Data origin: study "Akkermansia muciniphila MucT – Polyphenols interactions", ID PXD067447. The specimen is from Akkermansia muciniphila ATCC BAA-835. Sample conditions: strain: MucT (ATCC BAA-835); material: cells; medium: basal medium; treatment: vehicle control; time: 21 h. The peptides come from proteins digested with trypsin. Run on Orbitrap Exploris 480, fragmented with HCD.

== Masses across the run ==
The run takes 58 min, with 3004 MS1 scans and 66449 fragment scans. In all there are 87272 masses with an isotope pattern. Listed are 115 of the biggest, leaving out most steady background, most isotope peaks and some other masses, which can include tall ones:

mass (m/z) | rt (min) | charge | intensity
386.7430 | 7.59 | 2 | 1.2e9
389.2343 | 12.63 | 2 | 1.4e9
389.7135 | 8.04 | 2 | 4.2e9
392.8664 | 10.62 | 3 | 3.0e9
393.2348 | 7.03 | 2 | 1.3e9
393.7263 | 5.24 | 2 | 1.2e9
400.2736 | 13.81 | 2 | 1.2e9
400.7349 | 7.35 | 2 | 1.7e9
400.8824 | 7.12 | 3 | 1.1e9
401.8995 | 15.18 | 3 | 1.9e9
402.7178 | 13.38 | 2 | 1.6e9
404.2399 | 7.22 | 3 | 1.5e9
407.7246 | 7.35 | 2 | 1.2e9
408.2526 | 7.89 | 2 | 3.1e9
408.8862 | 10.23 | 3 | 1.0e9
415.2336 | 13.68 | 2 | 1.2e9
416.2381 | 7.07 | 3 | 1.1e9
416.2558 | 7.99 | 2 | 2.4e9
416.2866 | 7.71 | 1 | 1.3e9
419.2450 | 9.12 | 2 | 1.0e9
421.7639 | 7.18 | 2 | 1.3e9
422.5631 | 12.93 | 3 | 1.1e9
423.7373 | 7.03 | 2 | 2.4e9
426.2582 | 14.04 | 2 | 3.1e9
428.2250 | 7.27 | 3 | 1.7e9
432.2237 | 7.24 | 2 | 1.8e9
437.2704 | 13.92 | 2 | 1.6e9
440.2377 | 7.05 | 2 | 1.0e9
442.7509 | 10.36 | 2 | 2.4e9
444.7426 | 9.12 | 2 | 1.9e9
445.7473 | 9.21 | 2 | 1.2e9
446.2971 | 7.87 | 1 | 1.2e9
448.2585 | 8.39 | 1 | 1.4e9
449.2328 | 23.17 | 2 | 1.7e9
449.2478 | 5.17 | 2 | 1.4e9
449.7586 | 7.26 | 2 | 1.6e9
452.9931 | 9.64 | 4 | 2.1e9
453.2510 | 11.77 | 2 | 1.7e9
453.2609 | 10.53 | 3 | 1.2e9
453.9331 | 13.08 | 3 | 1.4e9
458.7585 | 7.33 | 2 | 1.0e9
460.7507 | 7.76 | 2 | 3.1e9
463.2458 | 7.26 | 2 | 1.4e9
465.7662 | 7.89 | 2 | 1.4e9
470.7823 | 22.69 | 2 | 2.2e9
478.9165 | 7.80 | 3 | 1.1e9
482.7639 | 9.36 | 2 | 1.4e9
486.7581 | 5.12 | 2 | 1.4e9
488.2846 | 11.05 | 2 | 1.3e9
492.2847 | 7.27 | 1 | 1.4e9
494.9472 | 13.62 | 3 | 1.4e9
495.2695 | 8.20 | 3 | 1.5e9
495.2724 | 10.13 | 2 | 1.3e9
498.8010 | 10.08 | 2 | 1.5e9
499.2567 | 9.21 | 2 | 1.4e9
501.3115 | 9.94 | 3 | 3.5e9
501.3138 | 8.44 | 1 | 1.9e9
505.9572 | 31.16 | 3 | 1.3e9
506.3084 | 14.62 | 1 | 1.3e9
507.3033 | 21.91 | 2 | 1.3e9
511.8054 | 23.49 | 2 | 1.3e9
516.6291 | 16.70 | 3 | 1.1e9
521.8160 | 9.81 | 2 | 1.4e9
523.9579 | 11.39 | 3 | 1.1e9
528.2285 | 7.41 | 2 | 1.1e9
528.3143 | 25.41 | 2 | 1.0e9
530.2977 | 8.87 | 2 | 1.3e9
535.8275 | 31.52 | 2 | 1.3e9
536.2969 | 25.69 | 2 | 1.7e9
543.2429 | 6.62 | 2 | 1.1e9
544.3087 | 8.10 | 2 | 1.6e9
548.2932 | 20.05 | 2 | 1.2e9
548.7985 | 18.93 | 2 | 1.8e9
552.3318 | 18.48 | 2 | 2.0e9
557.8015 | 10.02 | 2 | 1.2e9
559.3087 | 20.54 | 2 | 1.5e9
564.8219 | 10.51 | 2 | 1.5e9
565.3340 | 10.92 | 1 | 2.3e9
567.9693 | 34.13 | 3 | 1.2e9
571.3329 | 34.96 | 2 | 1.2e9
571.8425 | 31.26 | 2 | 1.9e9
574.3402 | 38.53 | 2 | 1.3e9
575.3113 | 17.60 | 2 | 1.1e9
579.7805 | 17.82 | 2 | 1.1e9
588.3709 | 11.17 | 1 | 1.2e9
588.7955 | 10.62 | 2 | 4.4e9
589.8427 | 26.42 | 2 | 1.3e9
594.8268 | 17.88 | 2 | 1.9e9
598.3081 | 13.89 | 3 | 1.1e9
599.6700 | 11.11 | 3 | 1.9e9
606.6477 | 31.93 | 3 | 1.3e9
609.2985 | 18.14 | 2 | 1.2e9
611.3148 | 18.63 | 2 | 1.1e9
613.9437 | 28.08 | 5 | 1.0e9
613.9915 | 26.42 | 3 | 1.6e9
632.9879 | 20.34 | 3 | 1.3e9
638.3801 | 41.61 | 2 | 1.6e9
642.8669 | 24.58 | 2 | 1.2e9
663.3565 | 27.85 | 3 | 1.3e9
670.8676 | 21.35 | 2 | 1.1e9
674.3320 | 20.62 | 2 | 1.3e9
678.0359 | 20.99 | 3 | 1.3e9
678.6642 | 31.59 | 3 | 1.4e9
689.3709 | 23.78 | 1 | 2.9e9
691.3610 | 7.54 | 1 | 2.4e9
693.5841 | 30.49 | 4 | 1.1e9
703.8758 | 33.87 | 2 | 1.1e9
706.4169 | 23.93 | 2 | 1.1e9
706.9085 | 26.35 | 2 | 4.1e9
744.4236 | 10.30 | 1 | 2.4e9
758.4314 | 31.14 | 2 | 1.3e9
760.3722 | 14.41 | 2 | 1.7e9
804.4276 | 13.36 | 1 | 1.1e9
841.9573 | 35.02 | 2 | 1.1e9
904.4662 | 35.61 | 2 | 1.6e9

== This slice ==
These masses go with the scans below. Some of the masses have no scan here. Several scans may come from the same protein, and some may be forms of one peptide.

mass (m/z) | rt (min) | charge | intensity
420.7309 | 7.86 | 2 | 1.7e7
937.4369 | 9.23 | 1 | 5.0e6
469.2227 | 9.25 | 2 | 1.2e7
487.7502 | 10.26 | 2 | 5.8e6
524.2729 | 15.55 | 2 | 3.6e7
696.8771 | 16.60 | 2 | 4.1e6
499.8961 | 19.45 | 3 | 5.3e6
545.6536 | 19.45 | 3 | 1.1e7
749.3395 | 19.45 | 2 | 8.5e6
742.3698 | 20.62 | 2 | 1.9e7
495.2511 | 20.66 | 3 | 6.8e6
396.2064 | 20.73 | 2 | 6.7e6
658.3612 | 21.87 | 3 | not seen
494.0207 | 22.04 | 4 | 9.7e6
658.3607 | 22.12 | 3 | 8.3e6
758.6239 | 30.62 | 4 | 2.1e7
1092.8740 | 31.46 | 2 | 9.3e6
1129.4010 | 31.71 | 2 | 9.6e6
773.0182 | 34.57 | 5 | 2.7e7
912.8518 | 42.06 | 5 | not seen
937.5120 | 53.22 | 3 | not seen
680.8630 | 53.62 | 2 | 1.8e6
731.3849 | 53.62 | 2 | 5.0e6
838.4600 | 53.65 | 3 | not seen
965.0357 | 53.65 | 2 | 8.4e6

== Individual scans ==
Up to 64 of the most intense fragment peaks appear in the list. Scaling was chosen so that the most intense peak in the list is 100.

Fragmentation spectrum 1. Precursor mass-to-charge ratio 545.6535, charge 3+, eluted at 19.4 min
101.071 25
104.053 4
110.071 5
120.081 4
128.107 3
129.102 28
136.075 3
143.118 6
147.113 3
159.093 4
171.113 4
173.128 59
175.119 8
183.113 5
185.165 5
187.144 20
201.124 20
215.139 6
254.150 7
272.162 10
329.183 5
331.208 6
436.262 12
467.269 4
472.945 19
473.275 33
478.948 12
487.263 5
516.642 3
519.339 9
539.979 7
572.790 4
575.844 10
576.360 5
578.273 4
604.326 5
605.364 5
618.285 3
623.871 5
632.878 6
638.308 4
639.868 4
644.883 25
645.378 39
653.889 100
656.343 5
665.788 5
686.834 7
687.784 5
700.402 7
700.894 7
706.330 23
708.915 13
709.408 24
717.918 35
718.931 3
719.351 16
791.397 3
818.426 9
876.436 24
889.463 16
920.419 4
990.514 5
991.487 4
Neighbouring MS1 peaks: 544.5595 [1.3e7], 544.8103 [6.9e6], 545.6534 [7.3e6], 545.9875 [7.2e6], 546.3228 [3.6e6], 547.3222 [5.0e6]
What each peak is: none
Proposed peptide: no peptide assigned

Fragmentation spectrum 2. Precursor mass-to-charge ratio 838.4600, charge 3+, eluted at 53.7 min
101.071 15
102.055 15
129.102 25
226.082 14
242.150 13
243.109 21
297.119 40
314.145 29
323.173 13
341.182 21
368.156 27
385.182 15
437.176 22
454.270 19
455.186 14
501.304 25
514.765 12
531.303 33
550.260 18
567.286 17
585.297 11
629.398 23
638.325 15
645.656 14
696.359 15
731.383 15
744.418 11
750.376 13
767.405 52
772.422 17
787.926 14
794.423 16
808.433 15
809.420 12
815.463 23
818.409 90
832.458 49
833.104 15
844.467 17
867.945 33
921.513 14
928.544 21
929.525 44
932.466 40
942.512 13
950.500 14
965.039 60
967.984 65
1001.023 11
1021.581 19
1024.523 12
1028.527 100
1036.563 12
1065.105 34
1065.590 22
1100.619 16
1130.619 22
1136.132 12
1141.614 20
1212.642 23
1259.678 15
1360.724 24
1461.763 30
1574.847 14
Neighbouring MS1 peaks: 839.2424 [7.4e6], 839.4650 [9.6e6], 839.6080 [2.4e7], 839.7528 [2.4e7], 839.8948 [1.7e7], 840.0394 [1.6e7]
What each peak is:
* 501.304 = y4
* 629.398 = y5
* 744.418 = y6
* 815.463 = y7
* 928.544 = y8
* 1130.619 = y10
* 1259.678 = y11
* 1360.724 = y12
* 1461.763 = y13
* 731.383 = y13(2+)
* 1574.847 = y14
* 787.926 = y14(2+)
* 844.467 = y15(2+)
* 929.525 = y17(2+)
* 965.039 = y18(2+)
* 1021.581 = y19(2+)
* 1065.105 = y20(2+)
* 1100.619 = y21(2+)
* 1136.132 = y22(2+)
* 243.109 = b2
* 314.145 = b3
* 385.182 = b4
* 585.297 = b6
* 129.102 = y1-H2O
* 242.150 = y4-H2O(2+)
* 226.082 = b2-NH3
* 297.119 = b3-NH3
* 368.156 = b4-NH3
* 455.186 = b5-NH3
* 567.286 = b6-H2O
* 638.325 = b7-H2O
* 808.433 = b9-H2O
* 809.420 = b9-NH3
* 921.513 = b10-H2O
* 101.071 = a1
* 832.458 = precursor-H2O(3+)
* 341.182 = internal DKP
* 102.055 = immonium E
Proposed peptide: QNAASIAGLLLTTECVIADKPEKK [confident, 99%]

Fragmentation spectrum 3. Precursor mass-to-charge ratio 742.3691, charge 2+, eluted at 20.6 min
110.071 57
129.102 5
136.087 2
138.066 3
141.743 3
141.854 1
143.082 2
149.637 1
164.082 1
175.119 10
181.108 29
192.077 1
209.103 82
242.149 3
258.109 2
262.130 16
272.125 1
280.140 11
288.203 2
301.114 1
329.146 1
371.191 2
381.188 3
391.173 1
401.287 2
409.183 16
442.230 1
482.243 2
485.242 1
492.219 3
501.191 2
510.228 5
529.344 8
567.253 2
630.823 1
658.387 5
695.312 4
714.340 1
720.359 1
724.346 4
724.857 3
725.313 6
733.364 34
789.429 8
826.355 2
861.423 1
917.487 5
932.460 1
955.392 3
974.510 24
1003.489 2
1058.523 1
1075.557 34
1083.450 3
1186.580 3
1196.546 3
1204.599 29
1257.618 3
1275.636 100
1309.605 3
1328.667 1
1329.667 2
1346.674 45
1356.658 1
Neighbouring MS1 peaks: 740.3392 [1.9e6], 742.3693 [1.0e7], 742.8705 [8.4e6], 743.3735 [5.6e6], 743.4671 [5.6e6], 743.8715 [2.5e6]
What each peak is:
* 175.119 = y1
* 288.203 = y2
* 401.287 = y3
* 529.344 = y4
* 658.387 = y5
* 789.429 = y6
* 917.487 = y7
* 974.510 = y8
* 1075.557 = y9
* 1204.599 = y10
* 1275.636 = y11
* 1346.674 = y12
* 209.103 = b2
* 280.140 = b3
* 409.183 = b4
* 510.228 = b5
* 567.253 = b6
* 695.312 = b7
* 826.355 = b8
* 955.392 = b9
* 1083.450 = b10
* 1196.546 = b11
* 1058.523 = y9-NH3
* 1186.580 = y10-H2O
* 1257.618 = y11-H2O
* 1328.667 = y12-H2O
* 262.130 = b3-H2O
* 391.173 = b4-H2O
* 492.219 = b5-H2O
* 181.108 = a2
* 381.188 = a4
* 733.364 = precursor-H2O(2+)
* 143.082 = internal AA
* 242.149 = internal QL
* 258.109 = internal EQ
* 272.125 = internal AAE
* 371.191 = internal EQL
* 110.071 = immonium H
* 1329.667 = y12-H2O isotope
Proposed peptide: HAAETGQMEQLIR [confident, 99%]

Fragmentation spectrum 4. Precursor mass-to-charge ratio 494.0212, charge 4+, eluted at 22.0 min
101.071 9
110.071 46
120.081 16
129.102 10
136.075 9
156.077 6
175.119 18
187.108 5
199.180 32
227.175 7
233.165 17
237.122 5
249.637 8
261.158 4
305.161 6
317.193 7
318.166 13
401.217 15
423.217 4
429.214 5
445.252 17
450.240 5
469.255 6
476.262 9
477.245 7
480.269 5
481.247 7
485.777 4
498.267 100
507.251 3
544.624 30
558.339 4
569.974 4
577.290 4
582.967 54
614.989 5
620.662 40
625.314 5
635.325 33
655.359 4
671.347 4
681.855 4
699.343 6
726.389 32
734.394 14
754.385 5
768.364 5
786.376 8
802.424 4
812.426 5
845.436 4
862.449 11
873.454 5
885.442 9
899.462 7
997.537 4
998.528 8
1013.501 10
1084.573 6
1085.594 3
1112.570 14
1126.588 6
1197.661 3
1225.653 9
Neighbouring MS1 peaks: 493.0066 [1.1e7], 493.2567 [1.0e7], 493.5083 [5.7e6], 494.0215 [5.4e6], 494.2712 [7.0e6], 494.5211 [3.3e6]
What each peak is:
* 175.119 = y1
* 401.217 = y3
* 498.267 = y4
* 249.637 = y4(2+)
* 635.325 = y5
* 318.166 = y5(2+)
* 734.394 = y6
* 862.449 = y7
* 544.624 = y14(3+)
* 582.967 = y15(3+)
* 620.662 = y16(3+)
* 227.175 = b2
* 812.426 = b7
* 423.217 = y7-NH3(2+)
* 199.180 = a2
* 187.108 = internal SV
* 101.071 = immonium Q
* 110.071 = immonium H
Proposed peptide: ILDARENLSVQVHPPER [confident, 99%]

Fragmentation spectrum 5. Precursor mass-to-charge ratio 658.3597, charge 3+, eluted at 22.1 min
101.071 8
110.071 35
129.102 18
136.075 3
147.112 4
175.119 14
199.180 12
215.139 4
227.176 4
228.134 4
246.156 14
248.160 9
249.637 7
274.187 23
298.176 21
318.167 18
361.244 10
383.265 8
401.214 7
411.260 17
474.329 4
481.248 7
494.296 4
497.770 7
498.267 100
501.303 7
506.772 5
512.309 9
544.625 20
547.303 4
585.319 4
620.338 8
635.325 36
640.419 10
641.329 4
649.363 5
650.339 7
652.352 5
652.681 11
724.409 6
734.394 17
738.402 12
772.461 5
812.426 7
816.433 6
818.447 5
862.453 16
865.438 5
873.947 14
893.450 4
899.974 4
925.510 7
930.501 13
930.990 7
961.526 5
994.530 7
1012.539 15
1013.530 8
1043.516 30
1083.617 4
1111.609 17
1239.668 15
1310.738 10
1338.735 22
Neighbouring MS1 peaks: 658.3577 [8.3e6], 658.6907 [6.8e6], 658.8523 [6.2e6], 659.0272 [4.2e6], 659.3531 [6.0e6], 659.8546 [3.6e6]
The same neutral mass as scan 4, in a different charge state and at about the same time. Shared peaks include that scan's y3, y4, y4(2+), y5, y5(2+), y6, y7 and y14(3+).
What each peak is:
* 175.119 = y1
* 401.214 = y3
* 498.267 = y4
* 249.637 = y4(2+)
* 635.325 = y5
* 318.167 = y5(2+)
* 734.394 = y6
* 862.453 = y7
* 961.526 = y8
* 816.433 = y14(2+)
* 544.625 = y14(3+)
* 873.947 = y15(2+)
* 227.176 = b2
* 812.426 = b7
* 925.510 = b8
* 1012.539 = b9
* 506.772 = b9(2+)
* 1111.609 = b10
* 1239.668 = b11
* 620.338 = b11(2+)
* 1338.735 = b12
* 738.402 = b13(2+)
* 899.974 = b16(2+)
* 865.438 = y15-NH3(2+)
* 994.530 = b9-H2O
* 497.770 = b9-H2O(2+)
* 547.303 = b10-H2O(2+)
* 199.180 = a2
* 1083.617 = a10
* 1310.738 = a12
* 652.352 = precursor-H2O(3+)
* 652.681 = precursor-NH3(3+)
* 228.134 = internal NL
* 101.071 = immonium Q
* 110.071 = immonium H
Proposed peptide: ILDARENLSVQVHPPER [confident, 99%]

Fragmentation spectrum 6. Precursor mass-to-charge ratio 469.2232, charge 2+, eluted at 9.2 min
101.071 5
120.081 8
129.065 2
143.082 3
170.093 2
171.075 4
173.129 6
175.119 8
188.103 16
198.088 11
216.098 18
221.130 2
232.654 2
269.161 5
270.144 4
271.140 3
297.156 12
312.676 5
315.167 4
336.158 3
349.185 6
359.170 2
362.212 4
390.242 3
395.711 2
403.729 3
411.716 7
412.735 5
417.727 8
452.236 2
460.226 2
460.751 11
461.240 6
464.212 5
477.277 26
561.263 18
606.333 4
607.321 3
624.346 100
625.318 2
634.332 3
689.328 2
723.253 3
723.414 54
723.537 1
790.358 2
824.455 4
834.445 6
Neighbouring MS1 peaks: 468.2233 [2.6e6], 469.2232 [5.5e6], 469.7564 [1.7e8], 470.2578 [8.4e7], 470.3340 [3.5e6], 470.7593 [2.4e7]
What each peak is:
* 175.119 = y1
* 349.185 = y3
* 464.212 = y4
* 561.263 = y5
* 689.328 = y6
* 790.358 = y7
* 336.158 = y6-H2O(2+)
* 359.170 = b3-H2O
* 221.130 = a2
* 460.226 = precursor-H2O(2+)
* 101.071 = immonium Q
* 120.081 = immonium F
Proposed peptide: FTQPDSSR [probable, 90%]
Likely interfering peptide: NTVFSSKR (2+), giving b2 216.098, b3 315.167, y4 477.277, y5 624.346, y6 723.414

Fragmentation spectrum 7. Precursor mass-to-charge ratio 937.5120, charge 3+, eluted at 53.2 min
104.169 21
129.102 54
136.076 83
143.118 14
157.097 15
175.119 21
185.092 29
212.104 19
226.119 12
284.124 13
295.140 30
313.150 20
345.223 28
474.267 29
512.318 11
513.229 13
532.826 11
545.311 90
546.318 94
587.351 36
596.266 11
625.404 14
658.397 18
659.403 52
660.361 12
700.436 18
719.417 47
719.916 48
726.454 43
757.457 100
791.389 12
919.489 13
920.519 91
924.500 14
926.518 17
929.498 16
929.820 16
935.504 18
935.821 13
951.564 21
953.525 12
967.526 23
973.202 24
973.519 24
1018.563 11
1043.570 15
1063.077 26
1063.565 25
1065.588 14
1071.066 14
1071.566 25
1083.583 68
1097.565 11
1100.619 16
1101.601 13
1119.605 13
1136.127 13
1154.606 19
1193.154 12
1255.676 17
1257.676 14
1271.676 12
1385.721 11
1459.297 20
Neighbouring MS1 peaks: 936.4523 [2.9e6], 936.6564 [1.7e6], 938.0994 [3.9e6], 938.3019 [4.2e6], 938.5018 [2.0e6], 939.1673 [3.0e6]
What each peak is: none
Proposed peptide: unassigned

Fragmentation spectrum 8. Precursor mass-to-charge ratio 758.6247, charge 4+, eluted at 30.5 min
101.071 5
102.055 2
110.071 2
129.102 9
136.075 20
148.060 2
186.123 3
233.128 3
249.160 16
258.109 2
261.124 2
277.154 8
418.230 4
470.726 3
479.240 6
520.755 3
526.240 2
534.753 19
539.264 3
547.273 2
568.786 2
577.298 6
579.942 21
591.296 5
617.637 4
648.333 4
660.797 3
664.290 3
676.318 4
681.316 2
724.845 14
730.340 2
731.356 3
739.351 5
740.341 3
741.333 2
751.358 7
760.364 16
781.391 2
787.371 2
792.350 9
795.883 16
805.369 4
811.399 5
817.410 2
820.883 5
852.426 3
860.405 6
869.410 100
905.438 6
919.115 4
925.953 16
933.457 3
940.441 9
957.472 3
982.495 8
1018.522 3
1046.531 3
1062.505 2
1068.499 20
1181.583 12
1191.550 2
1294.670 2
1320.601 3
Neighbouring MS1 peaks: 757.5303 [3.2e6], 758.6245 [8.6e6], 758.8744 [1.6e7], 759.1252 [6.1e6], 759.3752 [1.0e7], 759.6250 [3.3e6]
What each peak is: none
Proposed peptide: none found

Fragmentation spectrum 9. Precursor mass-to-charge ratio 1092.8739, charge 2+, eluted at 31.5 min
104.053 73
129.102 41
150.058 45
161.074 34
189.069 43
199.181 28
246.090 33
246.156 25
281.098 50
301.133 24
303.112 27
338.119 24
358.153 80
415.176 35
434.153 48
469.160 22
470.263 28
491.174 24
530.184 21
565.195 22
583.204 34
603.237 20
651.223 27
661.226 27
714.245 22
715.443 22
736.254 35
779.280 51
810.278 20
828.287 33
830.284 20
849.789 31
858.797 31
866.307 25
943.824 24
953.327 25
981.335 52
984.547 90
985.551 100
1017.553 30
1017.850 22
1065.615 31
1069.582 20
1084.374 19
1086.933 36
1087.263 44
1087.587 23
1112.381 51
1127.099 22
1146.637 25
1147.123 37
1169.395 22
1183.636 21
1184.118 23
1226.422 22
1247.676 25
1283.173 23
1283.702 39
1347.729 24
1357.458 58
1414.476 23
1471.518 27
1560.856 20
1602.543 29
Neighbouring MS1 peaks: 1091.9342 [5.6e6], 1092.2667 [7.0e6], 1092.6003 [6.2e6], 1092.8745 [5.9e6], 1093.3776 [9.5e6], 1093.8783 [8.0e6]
What each peak is:
* 150.058 = y1
* 281.098 = y2
* 338.119 = y3
* 469.160 = y4
* 583.204 = y6
* 714.245 = y7
* 828.287 = y9
* 301.133 = b3
* 491.174 = b5
* 1112.381 = b12
* 1169.395 = b13
* 1226.422 = b14
* 1357.458 = b15
* 1414.476 = b16
* 1471.518 = b17
* 736.254 = b17(2+)
* 1602.543 = b18
* 830.284 = b19(2+)
* 858.797 = b20(2+)
* 530.184 = b6-H2O
* 849.789 = b20-H2O(2+)
* 943.824 = b22-H2O(2+)
* 1084.374 = precursor-NH3(2+)
* 246.090 = internal GGM
* 303.112 = internal GGMG
* 104.053 = immonium M
Proposed peptide: KS[-18.0106]CSCGSGASDM[+15.9949]GGMGGMGGMGMM [possible, 40%]; else KSCS[-18.0106]CGSGASDM[+15.9949]GGMGGMGGMGMM [unlikely, 35%]; else something else [unlikely, 25%]
The site of the modification is ambiguous.

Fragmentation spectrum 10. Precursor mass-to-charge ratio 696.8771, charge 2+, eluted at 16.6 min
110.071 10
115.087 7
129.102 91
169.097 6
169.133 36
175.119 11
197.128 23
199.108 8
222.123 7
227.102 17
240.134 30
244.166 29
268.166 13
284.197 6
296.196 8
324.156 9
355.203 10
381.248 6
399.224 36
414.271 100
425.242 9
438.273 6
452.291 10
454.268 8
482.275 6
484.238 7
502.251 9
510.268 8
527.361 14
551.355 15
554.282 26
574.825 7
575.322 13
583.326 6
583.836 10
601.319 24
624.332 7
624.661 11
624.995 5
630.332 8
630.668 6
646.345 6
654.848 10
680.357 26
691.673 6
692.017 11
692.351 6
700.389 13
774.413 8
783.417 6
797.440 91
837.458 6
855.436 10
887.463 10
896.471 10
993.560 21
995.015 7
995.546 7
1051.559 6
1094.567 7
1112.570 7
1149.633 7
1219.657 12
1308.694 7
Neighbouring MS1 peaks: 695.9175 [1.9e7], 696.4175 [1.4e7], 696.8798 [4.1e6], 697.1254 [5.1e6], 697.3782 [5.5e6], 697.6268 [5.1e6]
What each peak is: none
Proposed peptide: no peptide assigned
Part of the spectrum fits: EKGGGVKAQQEPVKEPEPVPVVEEPK (4+), giving y2 244.166, y4 502.251, y5 601.319, y6 700.389, y7 797.440, y9 993.560, b11 1112.570, y11 1219.657, b13 1308.694

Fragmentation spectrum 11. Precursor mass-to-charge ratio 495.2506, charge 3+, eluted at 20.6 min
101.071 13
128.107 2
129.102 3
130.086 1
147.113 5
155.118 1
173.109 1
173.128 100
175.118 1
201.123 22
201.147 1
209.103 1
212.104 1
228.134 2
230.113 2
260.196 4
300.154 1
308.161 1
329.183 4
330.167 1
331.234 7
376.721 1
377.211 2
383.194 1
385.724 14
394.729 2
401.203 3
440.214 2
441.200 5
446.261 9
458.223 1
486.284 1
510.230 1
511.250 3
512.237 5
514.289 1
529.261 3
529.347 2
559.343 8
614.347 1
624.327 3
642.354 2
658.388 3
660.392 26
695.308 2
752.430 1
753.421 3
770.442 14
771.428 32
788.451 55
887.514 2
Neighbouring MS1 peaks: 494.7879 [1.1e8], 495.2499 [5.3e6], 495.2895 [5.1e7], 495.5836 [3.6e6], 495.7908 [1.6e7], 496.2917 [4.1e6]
Same neutral mass as scan 3, at another charge and at about the same time. The peaks in common include scan 3's b2, b5, b7, y1, y4 and y5.
What each peak is:
* 175.118 = y1
* 201.147 = y3(2+)
* 529.347 = y4
* 658.388 = y5
* 209.103 = b2
* 510.230 = b5
* 695.308 = b7
* 101.071 = immonium Q
Proposed peptide: HAAETGQMEQLIR [probable, 90%]
Likely interfering peptide: TVQTLDALK (2+), giving y1 147.113, b2 201.123, y2 260.196, b3 329.183, y3 331.234, y4 446.261, y5 559.343, y6 660.392, y7 788.451, y8 887.514

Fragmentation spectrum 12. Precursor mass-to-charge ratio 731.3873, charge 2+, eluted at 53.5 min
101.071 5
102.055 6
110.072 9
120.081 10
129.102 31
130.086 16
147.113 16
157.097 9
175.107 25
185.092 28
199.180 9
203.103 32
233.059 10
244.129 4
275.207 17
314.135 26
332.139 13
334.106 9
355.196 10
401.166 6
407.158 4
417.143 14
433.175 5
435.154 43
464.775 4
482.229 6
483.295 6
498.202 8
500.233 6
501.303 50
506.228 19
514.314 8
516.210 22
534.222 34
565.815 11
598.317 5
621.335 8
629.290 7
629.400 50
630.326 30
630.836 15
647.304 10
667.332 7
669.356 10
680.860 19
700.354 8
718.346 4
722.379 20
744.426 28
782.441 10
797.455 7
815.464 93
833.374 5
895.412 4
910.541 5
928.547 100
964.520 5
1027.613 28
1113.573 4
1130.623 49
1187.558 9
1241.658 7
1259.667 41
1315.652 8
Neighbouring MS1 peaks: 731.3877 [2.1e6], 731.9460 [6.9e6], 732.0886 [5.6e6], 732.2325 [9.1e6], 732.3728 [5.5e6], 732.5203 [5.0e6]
Against scan 2, this peptide measures about 1051.60 Da lighter. The peaks in common include that scan's y4, y5, y6, y7, y8, y10 and y11.
What each peak is:
* 147.113 = y1
* 275.207 = y2
* 501.303 = y4
* 629.400 = y5
* 744.426 = y6
* 815.464 = y7
* 928.547 = y8
* 464.775 = y8(2+)
* 1027.613 = y9
* 514.314 = y9(2+)
* 1130.623 = y10
* 565.815 = y10(2+)
* 1259.667 = y11
* 680.860 = y12(2+)
* 203.103 = b2
* 435.154 = b4
* 534.222 = b5
* 647.304 = b6
* 718.346 = b7
* 833.374 = b8
* 1187.558 = b11
* 1315.652 = b12
* 129.102 = y1-H2O
* 130.086 = y1-NH3
* 483.295 = y4-H2O
* 797.455 = y7-H2O
* 910.541 = y8-H2O
* 1241.658 = y11-H2O
* 621.335 = y11-H2O(2+)
* 185.092 = b2-H2O
* 314.135 = b3-H2O
* 417.143 = b4-H2O
* 516.210 = b5-H2O
* 629.290 = b6-H2O
* 175.107 = a2
* 407.158 = a4
* 506.228 = a5
* 722.379 = precursor-H2O(2+)
* 233.059 = internal EC
* 244.129 = internal DK
* 334.106 = internal TEC
* 355.196 = internal KPE
* 433.175 = internal TECV
* 102.055 = immonium E
Proposed peptide: TTECVIADKPEKK [confident, 99%]

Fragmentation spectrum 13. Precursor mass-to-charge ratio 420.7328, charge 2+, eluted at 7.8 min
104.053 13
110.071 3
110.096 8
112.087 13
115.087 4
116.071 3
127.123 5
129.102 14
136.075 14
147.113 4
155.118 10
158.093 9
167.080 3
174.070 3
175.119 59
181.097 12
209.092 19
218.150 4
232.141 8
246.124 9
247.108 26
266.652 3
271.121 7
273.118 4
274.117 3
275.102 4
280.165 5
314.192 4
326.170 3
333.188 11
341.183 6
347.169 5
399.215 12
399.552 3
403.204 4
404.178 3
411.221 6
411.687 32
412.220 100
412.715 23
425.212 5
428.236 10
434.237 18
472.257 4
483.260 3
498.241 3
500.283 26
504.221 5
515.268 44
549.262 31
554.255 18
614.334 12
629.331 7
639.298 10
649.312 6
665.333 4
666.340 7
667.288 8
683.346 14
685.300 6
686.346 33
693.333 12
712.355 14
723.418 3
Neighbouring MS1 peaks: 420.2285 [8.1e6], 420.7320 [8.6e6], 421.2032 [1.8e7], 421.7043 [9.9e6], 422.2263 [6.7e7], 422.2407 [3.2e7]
What each peak is: none
Proposed peptide: unassigned

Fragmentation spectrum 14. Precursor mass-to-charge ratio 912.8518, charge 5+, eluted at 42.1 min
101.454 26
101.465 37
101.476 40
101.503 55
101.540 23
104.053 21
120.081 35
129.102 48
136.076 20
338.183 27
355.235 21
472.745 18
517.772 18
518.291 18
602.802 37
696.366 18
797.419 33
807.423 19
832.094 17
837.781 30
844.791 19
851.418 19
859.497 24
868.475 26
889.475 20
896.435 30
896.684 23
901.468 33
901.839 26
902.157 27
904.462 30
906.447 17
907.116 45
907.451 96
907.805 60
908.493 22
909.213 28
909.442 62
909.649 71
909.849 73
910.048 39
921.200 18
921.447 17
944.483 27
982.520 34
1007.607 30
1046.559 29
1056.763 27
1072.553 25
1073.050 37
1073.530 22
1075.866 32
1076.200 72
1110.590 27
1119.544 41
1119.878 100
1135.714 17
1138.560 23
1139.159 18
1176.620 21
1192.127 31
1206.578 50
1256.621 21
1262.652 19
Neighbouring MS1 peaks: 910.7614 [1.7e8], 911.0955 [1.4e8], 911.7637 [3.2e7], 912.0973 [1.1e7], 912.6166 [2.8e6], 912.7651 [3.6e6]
What each peak is:
* 338.183 = y2
* 696.366 = y5
* 797.419 = y6
* 944.483 = y7
* 472.745 = y7(2+)
* 602.802 = y9(2+)
* 921.447 = y14(2+)
* 1138.560 = y28(3+)
* 517.772 = b9(2+)
* 1262.652 = b11
* 1075.866 = b28(3+)
* 1119.544 = b29(3+)
* 909.442 = precursor-NH3(5+)
* 104.053 = immonium M
* 120.081 = immonium F
* 136.076 = immonium Y
* 909.649 = precursor-NH3(5+) isotope
* 909.849 = precursor-NH3(5+) 2nd isotope
* 910.048 = precursor-NH3(5+) 3rd isotope
* 1076.200 = b28(3+) isotope
* 1119.878 = b29(3+) isotope
Proposed peptide: GRELHLEQALDSIGEFRELSQRPGYLTEMPYFTTKEYR [probable, 90%]

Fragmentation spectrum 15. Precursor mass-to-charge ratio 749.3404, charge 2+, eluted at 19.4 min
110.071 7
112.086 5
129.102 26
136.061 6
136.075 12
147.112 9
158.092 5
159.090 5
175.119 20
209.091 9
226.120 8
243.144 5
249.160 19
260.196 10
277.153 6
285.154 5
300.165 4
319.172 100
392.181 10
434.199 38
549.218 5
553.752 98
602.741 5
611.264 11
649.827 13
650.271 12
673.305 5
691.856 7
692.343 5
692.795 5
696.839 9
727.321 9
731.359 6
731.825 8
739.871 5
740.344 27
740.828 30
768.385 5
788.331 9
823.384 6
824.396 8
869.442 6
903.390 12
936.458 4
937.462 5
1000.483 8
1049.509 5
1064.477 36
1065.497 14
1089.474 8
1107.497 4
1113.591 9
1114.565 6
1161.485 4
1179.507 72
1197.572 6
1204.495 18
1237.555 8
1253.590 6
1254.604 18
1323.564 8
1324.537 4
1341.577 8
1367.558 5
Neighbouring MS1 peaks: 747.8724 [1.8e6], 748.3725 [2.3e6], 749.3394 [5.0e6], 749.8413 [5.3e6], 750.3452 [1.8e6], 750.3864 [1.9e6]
What each peak is:
* 175.119 = y1
* 319.172 = y3
* 434.199 = y4
* 650.271 = y6
* 553.752 = y9(2+)
* 611.264 = y10(2+)
* 692.795 = y11(2+)
* 277.153 = b2
* 392.181 = b3
* 1064.477 = b8
* 1179.507 = b9
* 1323.564 = b11
* 158.092 = y1-NH3
* 903.390 = y8-NH3
* 1089.474 = y9-NH3
* 1204.495 = y10-NH3
* 1367.558 = y11-NH3
* 1161.485 = b9-H2O
* 249.160 = a2
* 740.828 = precursor-NH3(2+)
* 112.086 = immonium R-NH3
* 136.075 = immonium Y
* 159.090 = immonium W
Proposed peptide: LYDWNRTDDSGR [confident, 99%]

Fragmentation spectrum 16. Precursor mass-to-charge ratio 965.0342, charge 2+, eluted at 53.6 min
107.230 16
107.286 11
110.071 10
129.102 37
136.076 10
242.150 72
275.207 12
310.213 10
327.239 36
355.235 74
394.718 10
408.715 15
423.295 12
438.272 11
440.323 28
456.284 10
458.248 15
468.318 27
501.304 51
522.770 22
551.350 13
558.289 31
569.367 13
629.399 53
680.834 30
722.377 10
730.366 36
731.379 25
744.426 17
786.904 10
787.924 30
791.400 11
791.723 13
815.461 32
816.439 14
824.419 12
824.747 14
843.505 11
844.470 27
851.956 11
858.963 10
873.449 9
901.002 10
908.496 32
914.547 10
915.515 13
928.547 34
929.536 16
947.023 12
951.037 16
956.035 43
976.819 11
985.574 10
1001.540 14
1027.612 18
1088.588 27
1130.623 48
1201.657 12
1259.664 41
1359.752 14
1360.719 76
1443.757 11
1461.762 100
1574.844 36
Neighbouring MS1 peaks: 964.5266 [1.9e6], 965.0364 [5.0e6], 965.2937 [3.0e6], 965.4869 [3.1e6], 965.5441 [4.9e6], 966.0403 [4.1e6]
Compared with scan 12, this peptide measures about 467.29 Da heavier. The peaks in common include scan 12's y4, y5, y6, y7, y8, y9, y10 and y11.
What each peak is:
* 275.207 = y2
* 501.304 = y4
* 629.399 = y5
* 744.426 = y6
* 815.461 = y7
* 928.547 = y8
* 1027.612 = y9
* 1130.623 = y10
* 1259.664 = y11
* 1360.719 = y12
* 1461.762 = y13
* 731.379 = y13(2+)
* 1574.844 = y14
* 787.924 = y14(2+)
* 844.470 = y15(2+)
* 901.002 = y16(2+)
* 242.150 = b3
* 355.235 = b4
* 468.318 = b5
* 569.367 = b6
* 1001.540 = b10
* 129.102 = y1-H2O
* 1443.757 = y13-H2O
* 722.377 = y13-H2O(2+)
* 551.350 = b6-H2O
* 327.239 = a4
* 440.323 = a5
* 956.035 = precursor-H2O(2+)
Proposed peptide: AGLLLTTECVIADKPEKK [probable, 90%]

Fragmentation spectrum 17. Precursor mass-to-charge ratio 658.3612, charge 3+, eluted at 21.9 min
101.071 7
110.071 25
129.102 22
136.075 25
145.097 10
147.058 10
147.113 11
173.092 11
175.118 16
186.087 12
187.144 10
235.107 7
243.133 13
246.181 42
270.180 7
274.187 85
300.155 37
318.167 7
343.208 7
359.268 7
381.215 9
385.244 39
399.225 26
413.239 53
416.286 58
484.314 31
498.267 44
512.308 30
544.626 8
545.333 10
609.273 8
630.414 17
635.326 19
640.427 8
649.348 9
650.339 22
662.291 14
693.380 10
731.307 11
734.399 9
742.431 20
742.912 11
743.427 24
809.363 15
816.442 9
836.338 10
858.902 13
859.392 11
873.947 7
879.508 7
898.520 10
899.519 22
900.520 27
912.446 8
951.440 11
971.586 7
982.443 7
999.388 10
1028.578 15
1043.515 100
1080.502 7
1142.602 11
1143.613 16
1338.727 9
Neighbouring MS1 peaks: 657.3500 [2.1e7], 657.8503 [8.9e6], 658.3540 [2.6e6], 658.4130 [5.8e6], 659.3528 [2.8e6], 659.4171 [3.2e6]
The same precursor as scan 5 and at about the same time. Recurring here: that scan's y1, y4, y5, y5(2+), y6, y14(2+), y14(3+) and y15(2+).
What each peak is:
* 175.118 = y1
* 498.267 = y4
* 635.326 = y5
* 318.167 = y5(2+)
* 734.399 = y6
* 816.442 = y14(2+)
* 544.626 = y14(3+)
* 873.947 = y15(2+)
* 413.239 = b4
* 1338.727 = b12
* 1143.613 = y10-H2O
* 385.244 = a4
* 101.071 = immonium Q
* 110.071 = immonium H
Proposed peptide: ILDARENLSVQVHPPER [probable, 90%]

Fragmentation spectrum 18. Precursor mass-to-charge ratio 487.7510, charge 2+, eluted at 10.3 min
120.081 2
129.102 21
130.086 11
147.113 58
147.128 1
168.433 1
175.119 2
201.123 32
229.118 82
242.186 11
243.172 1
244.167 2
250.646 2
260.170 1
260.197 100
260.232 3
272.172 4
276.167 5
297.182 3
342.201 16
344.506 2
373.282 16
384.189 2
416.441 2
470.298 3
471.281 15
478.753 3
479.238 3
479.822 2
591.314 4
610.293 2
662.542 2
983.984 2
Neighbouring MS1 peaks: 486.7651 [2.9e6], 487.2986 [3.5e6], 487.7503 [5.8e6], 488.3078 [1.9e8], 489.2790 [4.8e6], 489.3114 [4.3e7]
What each peak is: none
Proposed peptide: no peptide assigned

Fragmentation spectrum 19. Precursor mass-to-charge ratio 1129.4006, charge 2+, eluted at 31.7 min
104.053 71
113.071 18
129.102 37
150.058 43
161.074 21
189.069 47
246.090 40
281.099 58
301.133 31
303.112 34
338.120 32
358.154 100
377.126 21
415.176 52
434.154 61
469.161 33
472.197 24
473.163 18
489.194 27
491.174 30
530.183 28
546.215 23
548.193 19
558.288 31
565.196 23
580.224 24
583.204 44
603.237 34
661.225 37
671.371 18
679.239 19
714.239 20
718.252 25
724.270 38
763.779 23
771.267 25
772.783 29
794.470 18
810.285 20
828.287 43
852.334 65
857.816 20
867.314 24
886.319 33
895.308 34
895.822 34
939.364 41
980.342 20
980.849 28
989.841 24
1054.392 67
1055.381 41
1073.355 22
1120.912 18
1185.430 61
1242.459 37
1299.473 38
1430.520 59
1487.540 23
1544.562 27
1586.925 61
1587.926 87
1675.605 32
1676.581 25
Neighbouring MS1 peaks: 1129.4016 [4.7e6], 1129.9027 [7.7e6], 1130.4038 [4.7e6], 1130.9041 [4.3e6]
What each peak is:
* 150.058 = y1
* 281.099 = y2
* 338.120 = y3
* 469.161 = y4
* 583.204 = y6
* 714.239 = y7
* 771.267 = y8
* 828.287 = y9
* 580.224 = b5
* 724.270 = b7
* 852.334 = b9
* 939.364 = b10
* 1054.392 = b11
* 1185.430 = b12
* 1242.459 = b13
* 1299.473 = b14
* 1430.520 = b15
* 1487.540 = b16
* 1544.562 = b17
* 772.783 = b17(2+)
* 1675.605 = b18
* 763.779 = b17-H2O(2+)
* 857.816 = b19-H2O(2+)
* 886.319 = b20-H2O(2+)
* 980.342 = b22-H2O(2+)
* 980.849 = b22-NH3(2+)
* 161.074 = internal MG-CO
* 189.069 = internal MG
* 246.090 = internal MGG
* 303.112 = internal GGMG
* 104.053 = immonium M
Proposed peptide: KSC[+71.0371]SCGSGASDMGGMGGMGGMGMM [possible, 60%]; else something else [possible, 40%]

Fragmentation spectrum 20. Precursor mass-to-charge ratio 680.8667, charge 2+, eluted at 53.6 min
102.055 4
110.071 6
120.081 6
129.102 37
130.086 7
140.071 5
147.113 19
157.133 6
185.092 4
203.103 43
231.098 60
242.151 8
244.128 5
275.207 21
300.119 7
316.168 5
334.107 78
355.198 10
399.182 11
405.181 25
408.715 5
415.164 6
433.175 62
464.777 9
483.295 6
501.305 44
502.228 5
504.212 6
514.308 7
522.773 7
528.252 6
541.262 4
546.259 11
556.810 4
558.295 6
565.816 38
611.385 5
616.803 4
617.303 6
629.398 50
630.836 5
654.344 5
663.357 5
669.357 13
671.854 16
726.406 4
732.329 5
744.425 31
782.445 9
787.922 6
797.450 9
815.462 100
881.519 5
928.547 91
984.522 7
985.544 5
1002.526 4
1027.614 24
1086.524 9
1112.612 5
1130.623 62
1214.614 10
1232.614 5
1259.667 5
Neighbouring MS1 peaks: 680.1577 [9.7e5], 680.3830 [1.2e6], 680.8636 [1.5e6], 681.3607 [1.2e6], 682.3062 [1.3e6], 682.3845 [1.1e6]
Against scan 12, this peptide measures about 101.04 Da lighter. The two peak together, so the shorter may have broken off the longer in the ion source. Shared peaks include that scan's y7, y8, y8(2+), y9, y9(2+), y10, y10(2+) and y11. Moved by the same mass: that scan's b4 to 334.107 (b3 here), b5 to 433.175 (b4 here), b6 to 546.259 (b5 here), b8 to 732.329 (b7 here), b12 to 1214.614 (b11 here).
What each peak is:
* 147.113 = y1
* 275.207 = y2
* 501.305 = y4
* 629.398 = y5
* 744.425 = y6
* 815.462 = y7
* 928.547 = y8
* 464.777 = y8(2+)
* 1027.614 = y9
* 514.308 = y9(2+)
* 1130.623 = y10
* 565.816 = y10(2+)
* 1259.667 = y11
* 231.098 = b2
* 334.107 = b3
* 433.175 = b4
* 546.259 = b5
* 732.329 = b7
* 1214.614 = b11
* 129.102 = y1-H2O
* 130.086 = y1-NH3
* 483.295 = y4-H2O
* 611.385 = y5-H2O
* 797.450 = y7-H2O
* 1112.612 = y10-H2O
* 556.810 = y10-H2O(2+)
* 415.164 = b4-H2O
* 528.252 = b5-H2O
* 203.103 = a2
* 405.181 = a4
* 671.854 = precursor-H2O(2+)
* 244.128 = internal DK
* 316.168 = internal CVI
* 355.198 = internal KPE
* 102.055 = immonium E
Proposed peptide: TECVIADKPEKK [probable, 90%]

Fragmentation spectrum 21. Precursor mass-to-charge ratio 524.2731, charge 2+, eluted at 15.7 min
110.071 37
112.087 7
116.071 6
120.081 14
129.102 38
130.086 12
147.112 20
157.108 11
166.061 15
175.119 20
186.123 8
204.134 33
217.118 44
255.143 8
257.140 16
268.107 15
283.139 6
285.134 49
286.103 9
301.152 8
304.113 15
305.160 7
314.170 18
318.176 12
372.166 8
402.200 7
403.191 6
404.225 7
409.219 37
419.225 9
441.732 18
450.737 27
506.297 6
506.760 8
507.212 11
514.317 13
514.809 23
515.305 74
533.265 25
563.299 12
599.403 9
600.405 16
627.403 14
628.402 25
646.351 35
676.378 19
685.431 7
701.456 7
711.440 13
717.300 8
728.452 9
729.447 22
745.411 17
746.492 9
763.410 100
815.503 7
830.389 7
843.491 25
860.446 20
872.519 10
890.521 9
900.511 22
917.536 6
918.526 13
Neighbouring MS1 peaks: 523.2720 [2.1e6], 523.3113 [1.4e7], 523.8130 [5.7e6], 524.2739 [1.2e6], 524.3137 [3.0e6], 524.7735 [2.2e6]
What each peak is:
* 175.119 = y1
* 563.299 = y4
* 676.378 = y5
* 763.410 = y6
* 450.737 = y7(2+)
* 285.134 = b2
* 372.166 = b3
* 157.108 = y1-H2O
* 255.143 = y2-NH3
* 441.732 = y7-H2O(2+)
* 257.140 = a2
* 110.071 = immonium H
* 112.087 = immonium R-NH3
* 120.081 = immonium F
Proposed peptide: FHSIYQPR [probable, 85%]; else FHSLYQPR [unlikely, 15%]
The I/L forms fit the peaks equally well.

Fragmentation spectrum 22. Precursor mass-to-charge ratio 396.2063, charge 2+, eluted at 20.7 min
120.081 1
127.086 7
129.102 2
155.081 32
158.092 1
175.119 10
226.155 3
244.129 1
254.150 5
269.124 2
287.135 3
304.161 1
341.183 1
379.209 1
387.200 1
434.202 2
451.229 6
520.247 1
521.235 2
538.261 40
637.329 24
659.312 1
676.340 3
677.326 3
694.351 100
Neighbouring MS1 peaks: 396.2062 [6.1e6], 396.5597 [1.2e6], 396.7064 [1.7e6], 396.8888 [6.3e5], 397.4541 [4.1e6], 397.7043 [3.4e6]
What each peak is: none
Proposed peptide: unassigned

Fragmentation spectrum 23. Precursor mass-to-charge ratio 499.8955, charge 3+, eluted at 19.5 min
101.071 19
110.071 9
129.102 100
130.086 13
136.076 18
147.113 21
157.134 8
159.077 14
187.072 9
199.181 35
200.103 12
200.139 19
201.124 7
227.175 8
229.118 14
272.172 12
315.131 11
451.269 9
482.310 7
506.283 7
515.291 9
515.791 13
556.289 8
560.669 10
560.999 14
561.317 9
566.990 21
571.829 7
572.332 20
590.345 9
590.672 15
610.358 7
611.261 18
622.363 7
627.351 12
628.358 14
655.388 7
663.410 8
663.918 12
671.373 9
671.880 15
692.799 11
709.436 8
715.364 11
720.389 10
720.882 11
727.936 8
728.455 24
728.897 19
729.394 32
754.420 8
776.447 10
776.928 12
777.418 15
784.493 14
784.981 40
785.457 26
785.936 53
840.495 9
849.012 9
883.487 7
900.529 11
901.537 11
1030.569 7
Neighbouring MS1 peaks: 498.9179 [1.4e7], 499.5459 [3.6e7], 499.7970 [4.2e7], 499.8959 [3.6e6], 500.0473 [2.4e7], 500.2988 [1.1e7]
What each peak is:
* 611.261 = y10(2+)
* 692.799 = y11(2+)
* 136.076 = immonium Y
Proposed peptide: LYDWNRTDDSGR [possible, 60%]; else something else [possible, 40%]

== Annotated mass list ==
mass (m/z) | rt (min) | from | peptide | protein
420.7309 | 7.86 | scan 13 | unknown | -
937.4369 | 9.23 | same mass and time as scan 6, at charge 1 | FTQPDSSR | Mannose-6-phosphate isomerase (B2URI5)
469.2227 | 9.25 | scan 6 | FTQPDSSR | Mannose-6-phosphate isomerase (B2URI5)
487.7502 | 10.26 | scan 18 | unknown | -
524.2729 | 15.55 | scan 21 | FHSIYQPR | Mannose-6-phosphate isomerase (B2URI5)
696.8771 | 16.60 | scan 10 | unknown | -
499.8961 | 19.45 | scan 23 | LYDWNRTDDSGR (uncertain) | Mannose-6-phosphate isomerase (B2URI5), if the peptide is right
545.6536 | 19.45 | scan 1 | unknown | -
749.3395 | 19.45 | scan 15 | LYDWNRTDDSGR | Mannose-6-phosphate isomerase (B2URI5)
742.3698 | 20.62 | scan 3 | HAAETGQMEQLIR | Mannose-6-phosphate isomerase (B2URI5)
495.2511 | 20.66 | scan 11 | HAAETGQMEQLIR | Mannose-6-phosphate isomerase (B2URI5)
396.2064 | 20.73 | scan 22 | unknown | -
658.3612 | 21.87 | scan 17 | ILDARENLSVQVHPPER | Mannose-6-phosphate isomerase (B2URI5)
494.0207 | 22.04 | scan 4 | ILDARENLSVQVHPPER | Mannose-6-phosphate isomerase (B2URI5)
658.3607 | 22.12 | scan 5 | ILDARENLSVQVHPPER | Mannose-6-phosphate isomerase (B2URI5)
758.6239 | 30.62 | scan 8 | unknown | -
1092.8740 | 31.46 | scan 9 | KS[-18.0106]CSCGSGASDM[+15.9949]GGMGGMGGMGMM (only a guess) | groEL, if the peptide is right
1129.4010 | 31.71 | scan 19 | KSC[+71.0371]SCGSGASDMGGMGGMGGMGMM (uncertain) | groEL, if the peptide is right
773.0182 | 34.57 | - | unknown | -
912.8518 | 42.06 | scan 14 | GRELHLEQALDSIGEFRELSQRPGYLTEMPYFTTKEYR | Mannose-6-phosphate isomerase (B2URI5)
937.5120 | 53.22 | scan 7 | unknown | -
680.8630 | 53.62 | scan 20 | TECVIADKPEKK | groEL
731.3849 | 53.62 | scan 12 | TTECVIADKPEKK | groEL
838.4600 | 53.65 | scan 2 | QNAASIAGLLLTTECVIADKPEKK | groEL
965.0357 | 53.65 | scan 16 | AGLLLTTECVIADKPEKK | groEL

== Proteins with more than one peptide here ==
- Scans 2, 12, 16 and 20: 4 peptides of Chaperonin GroEL (groEL, B2UKV8). These scans cover residues 504-527 of its 550 residues. Scans 9 and 19 may belong here too.
- Scans 3, 4, 5, 6, 11, 14, 15, 17 and 21: 6 peptides of Mannose-6-phosphate isomerase (Amuc_1245, B2URI5). These scans cover residues 6-13, 89-105, 145-157, 196-245 and 252-259 of its 306 residues. Scan 23 may belong here too.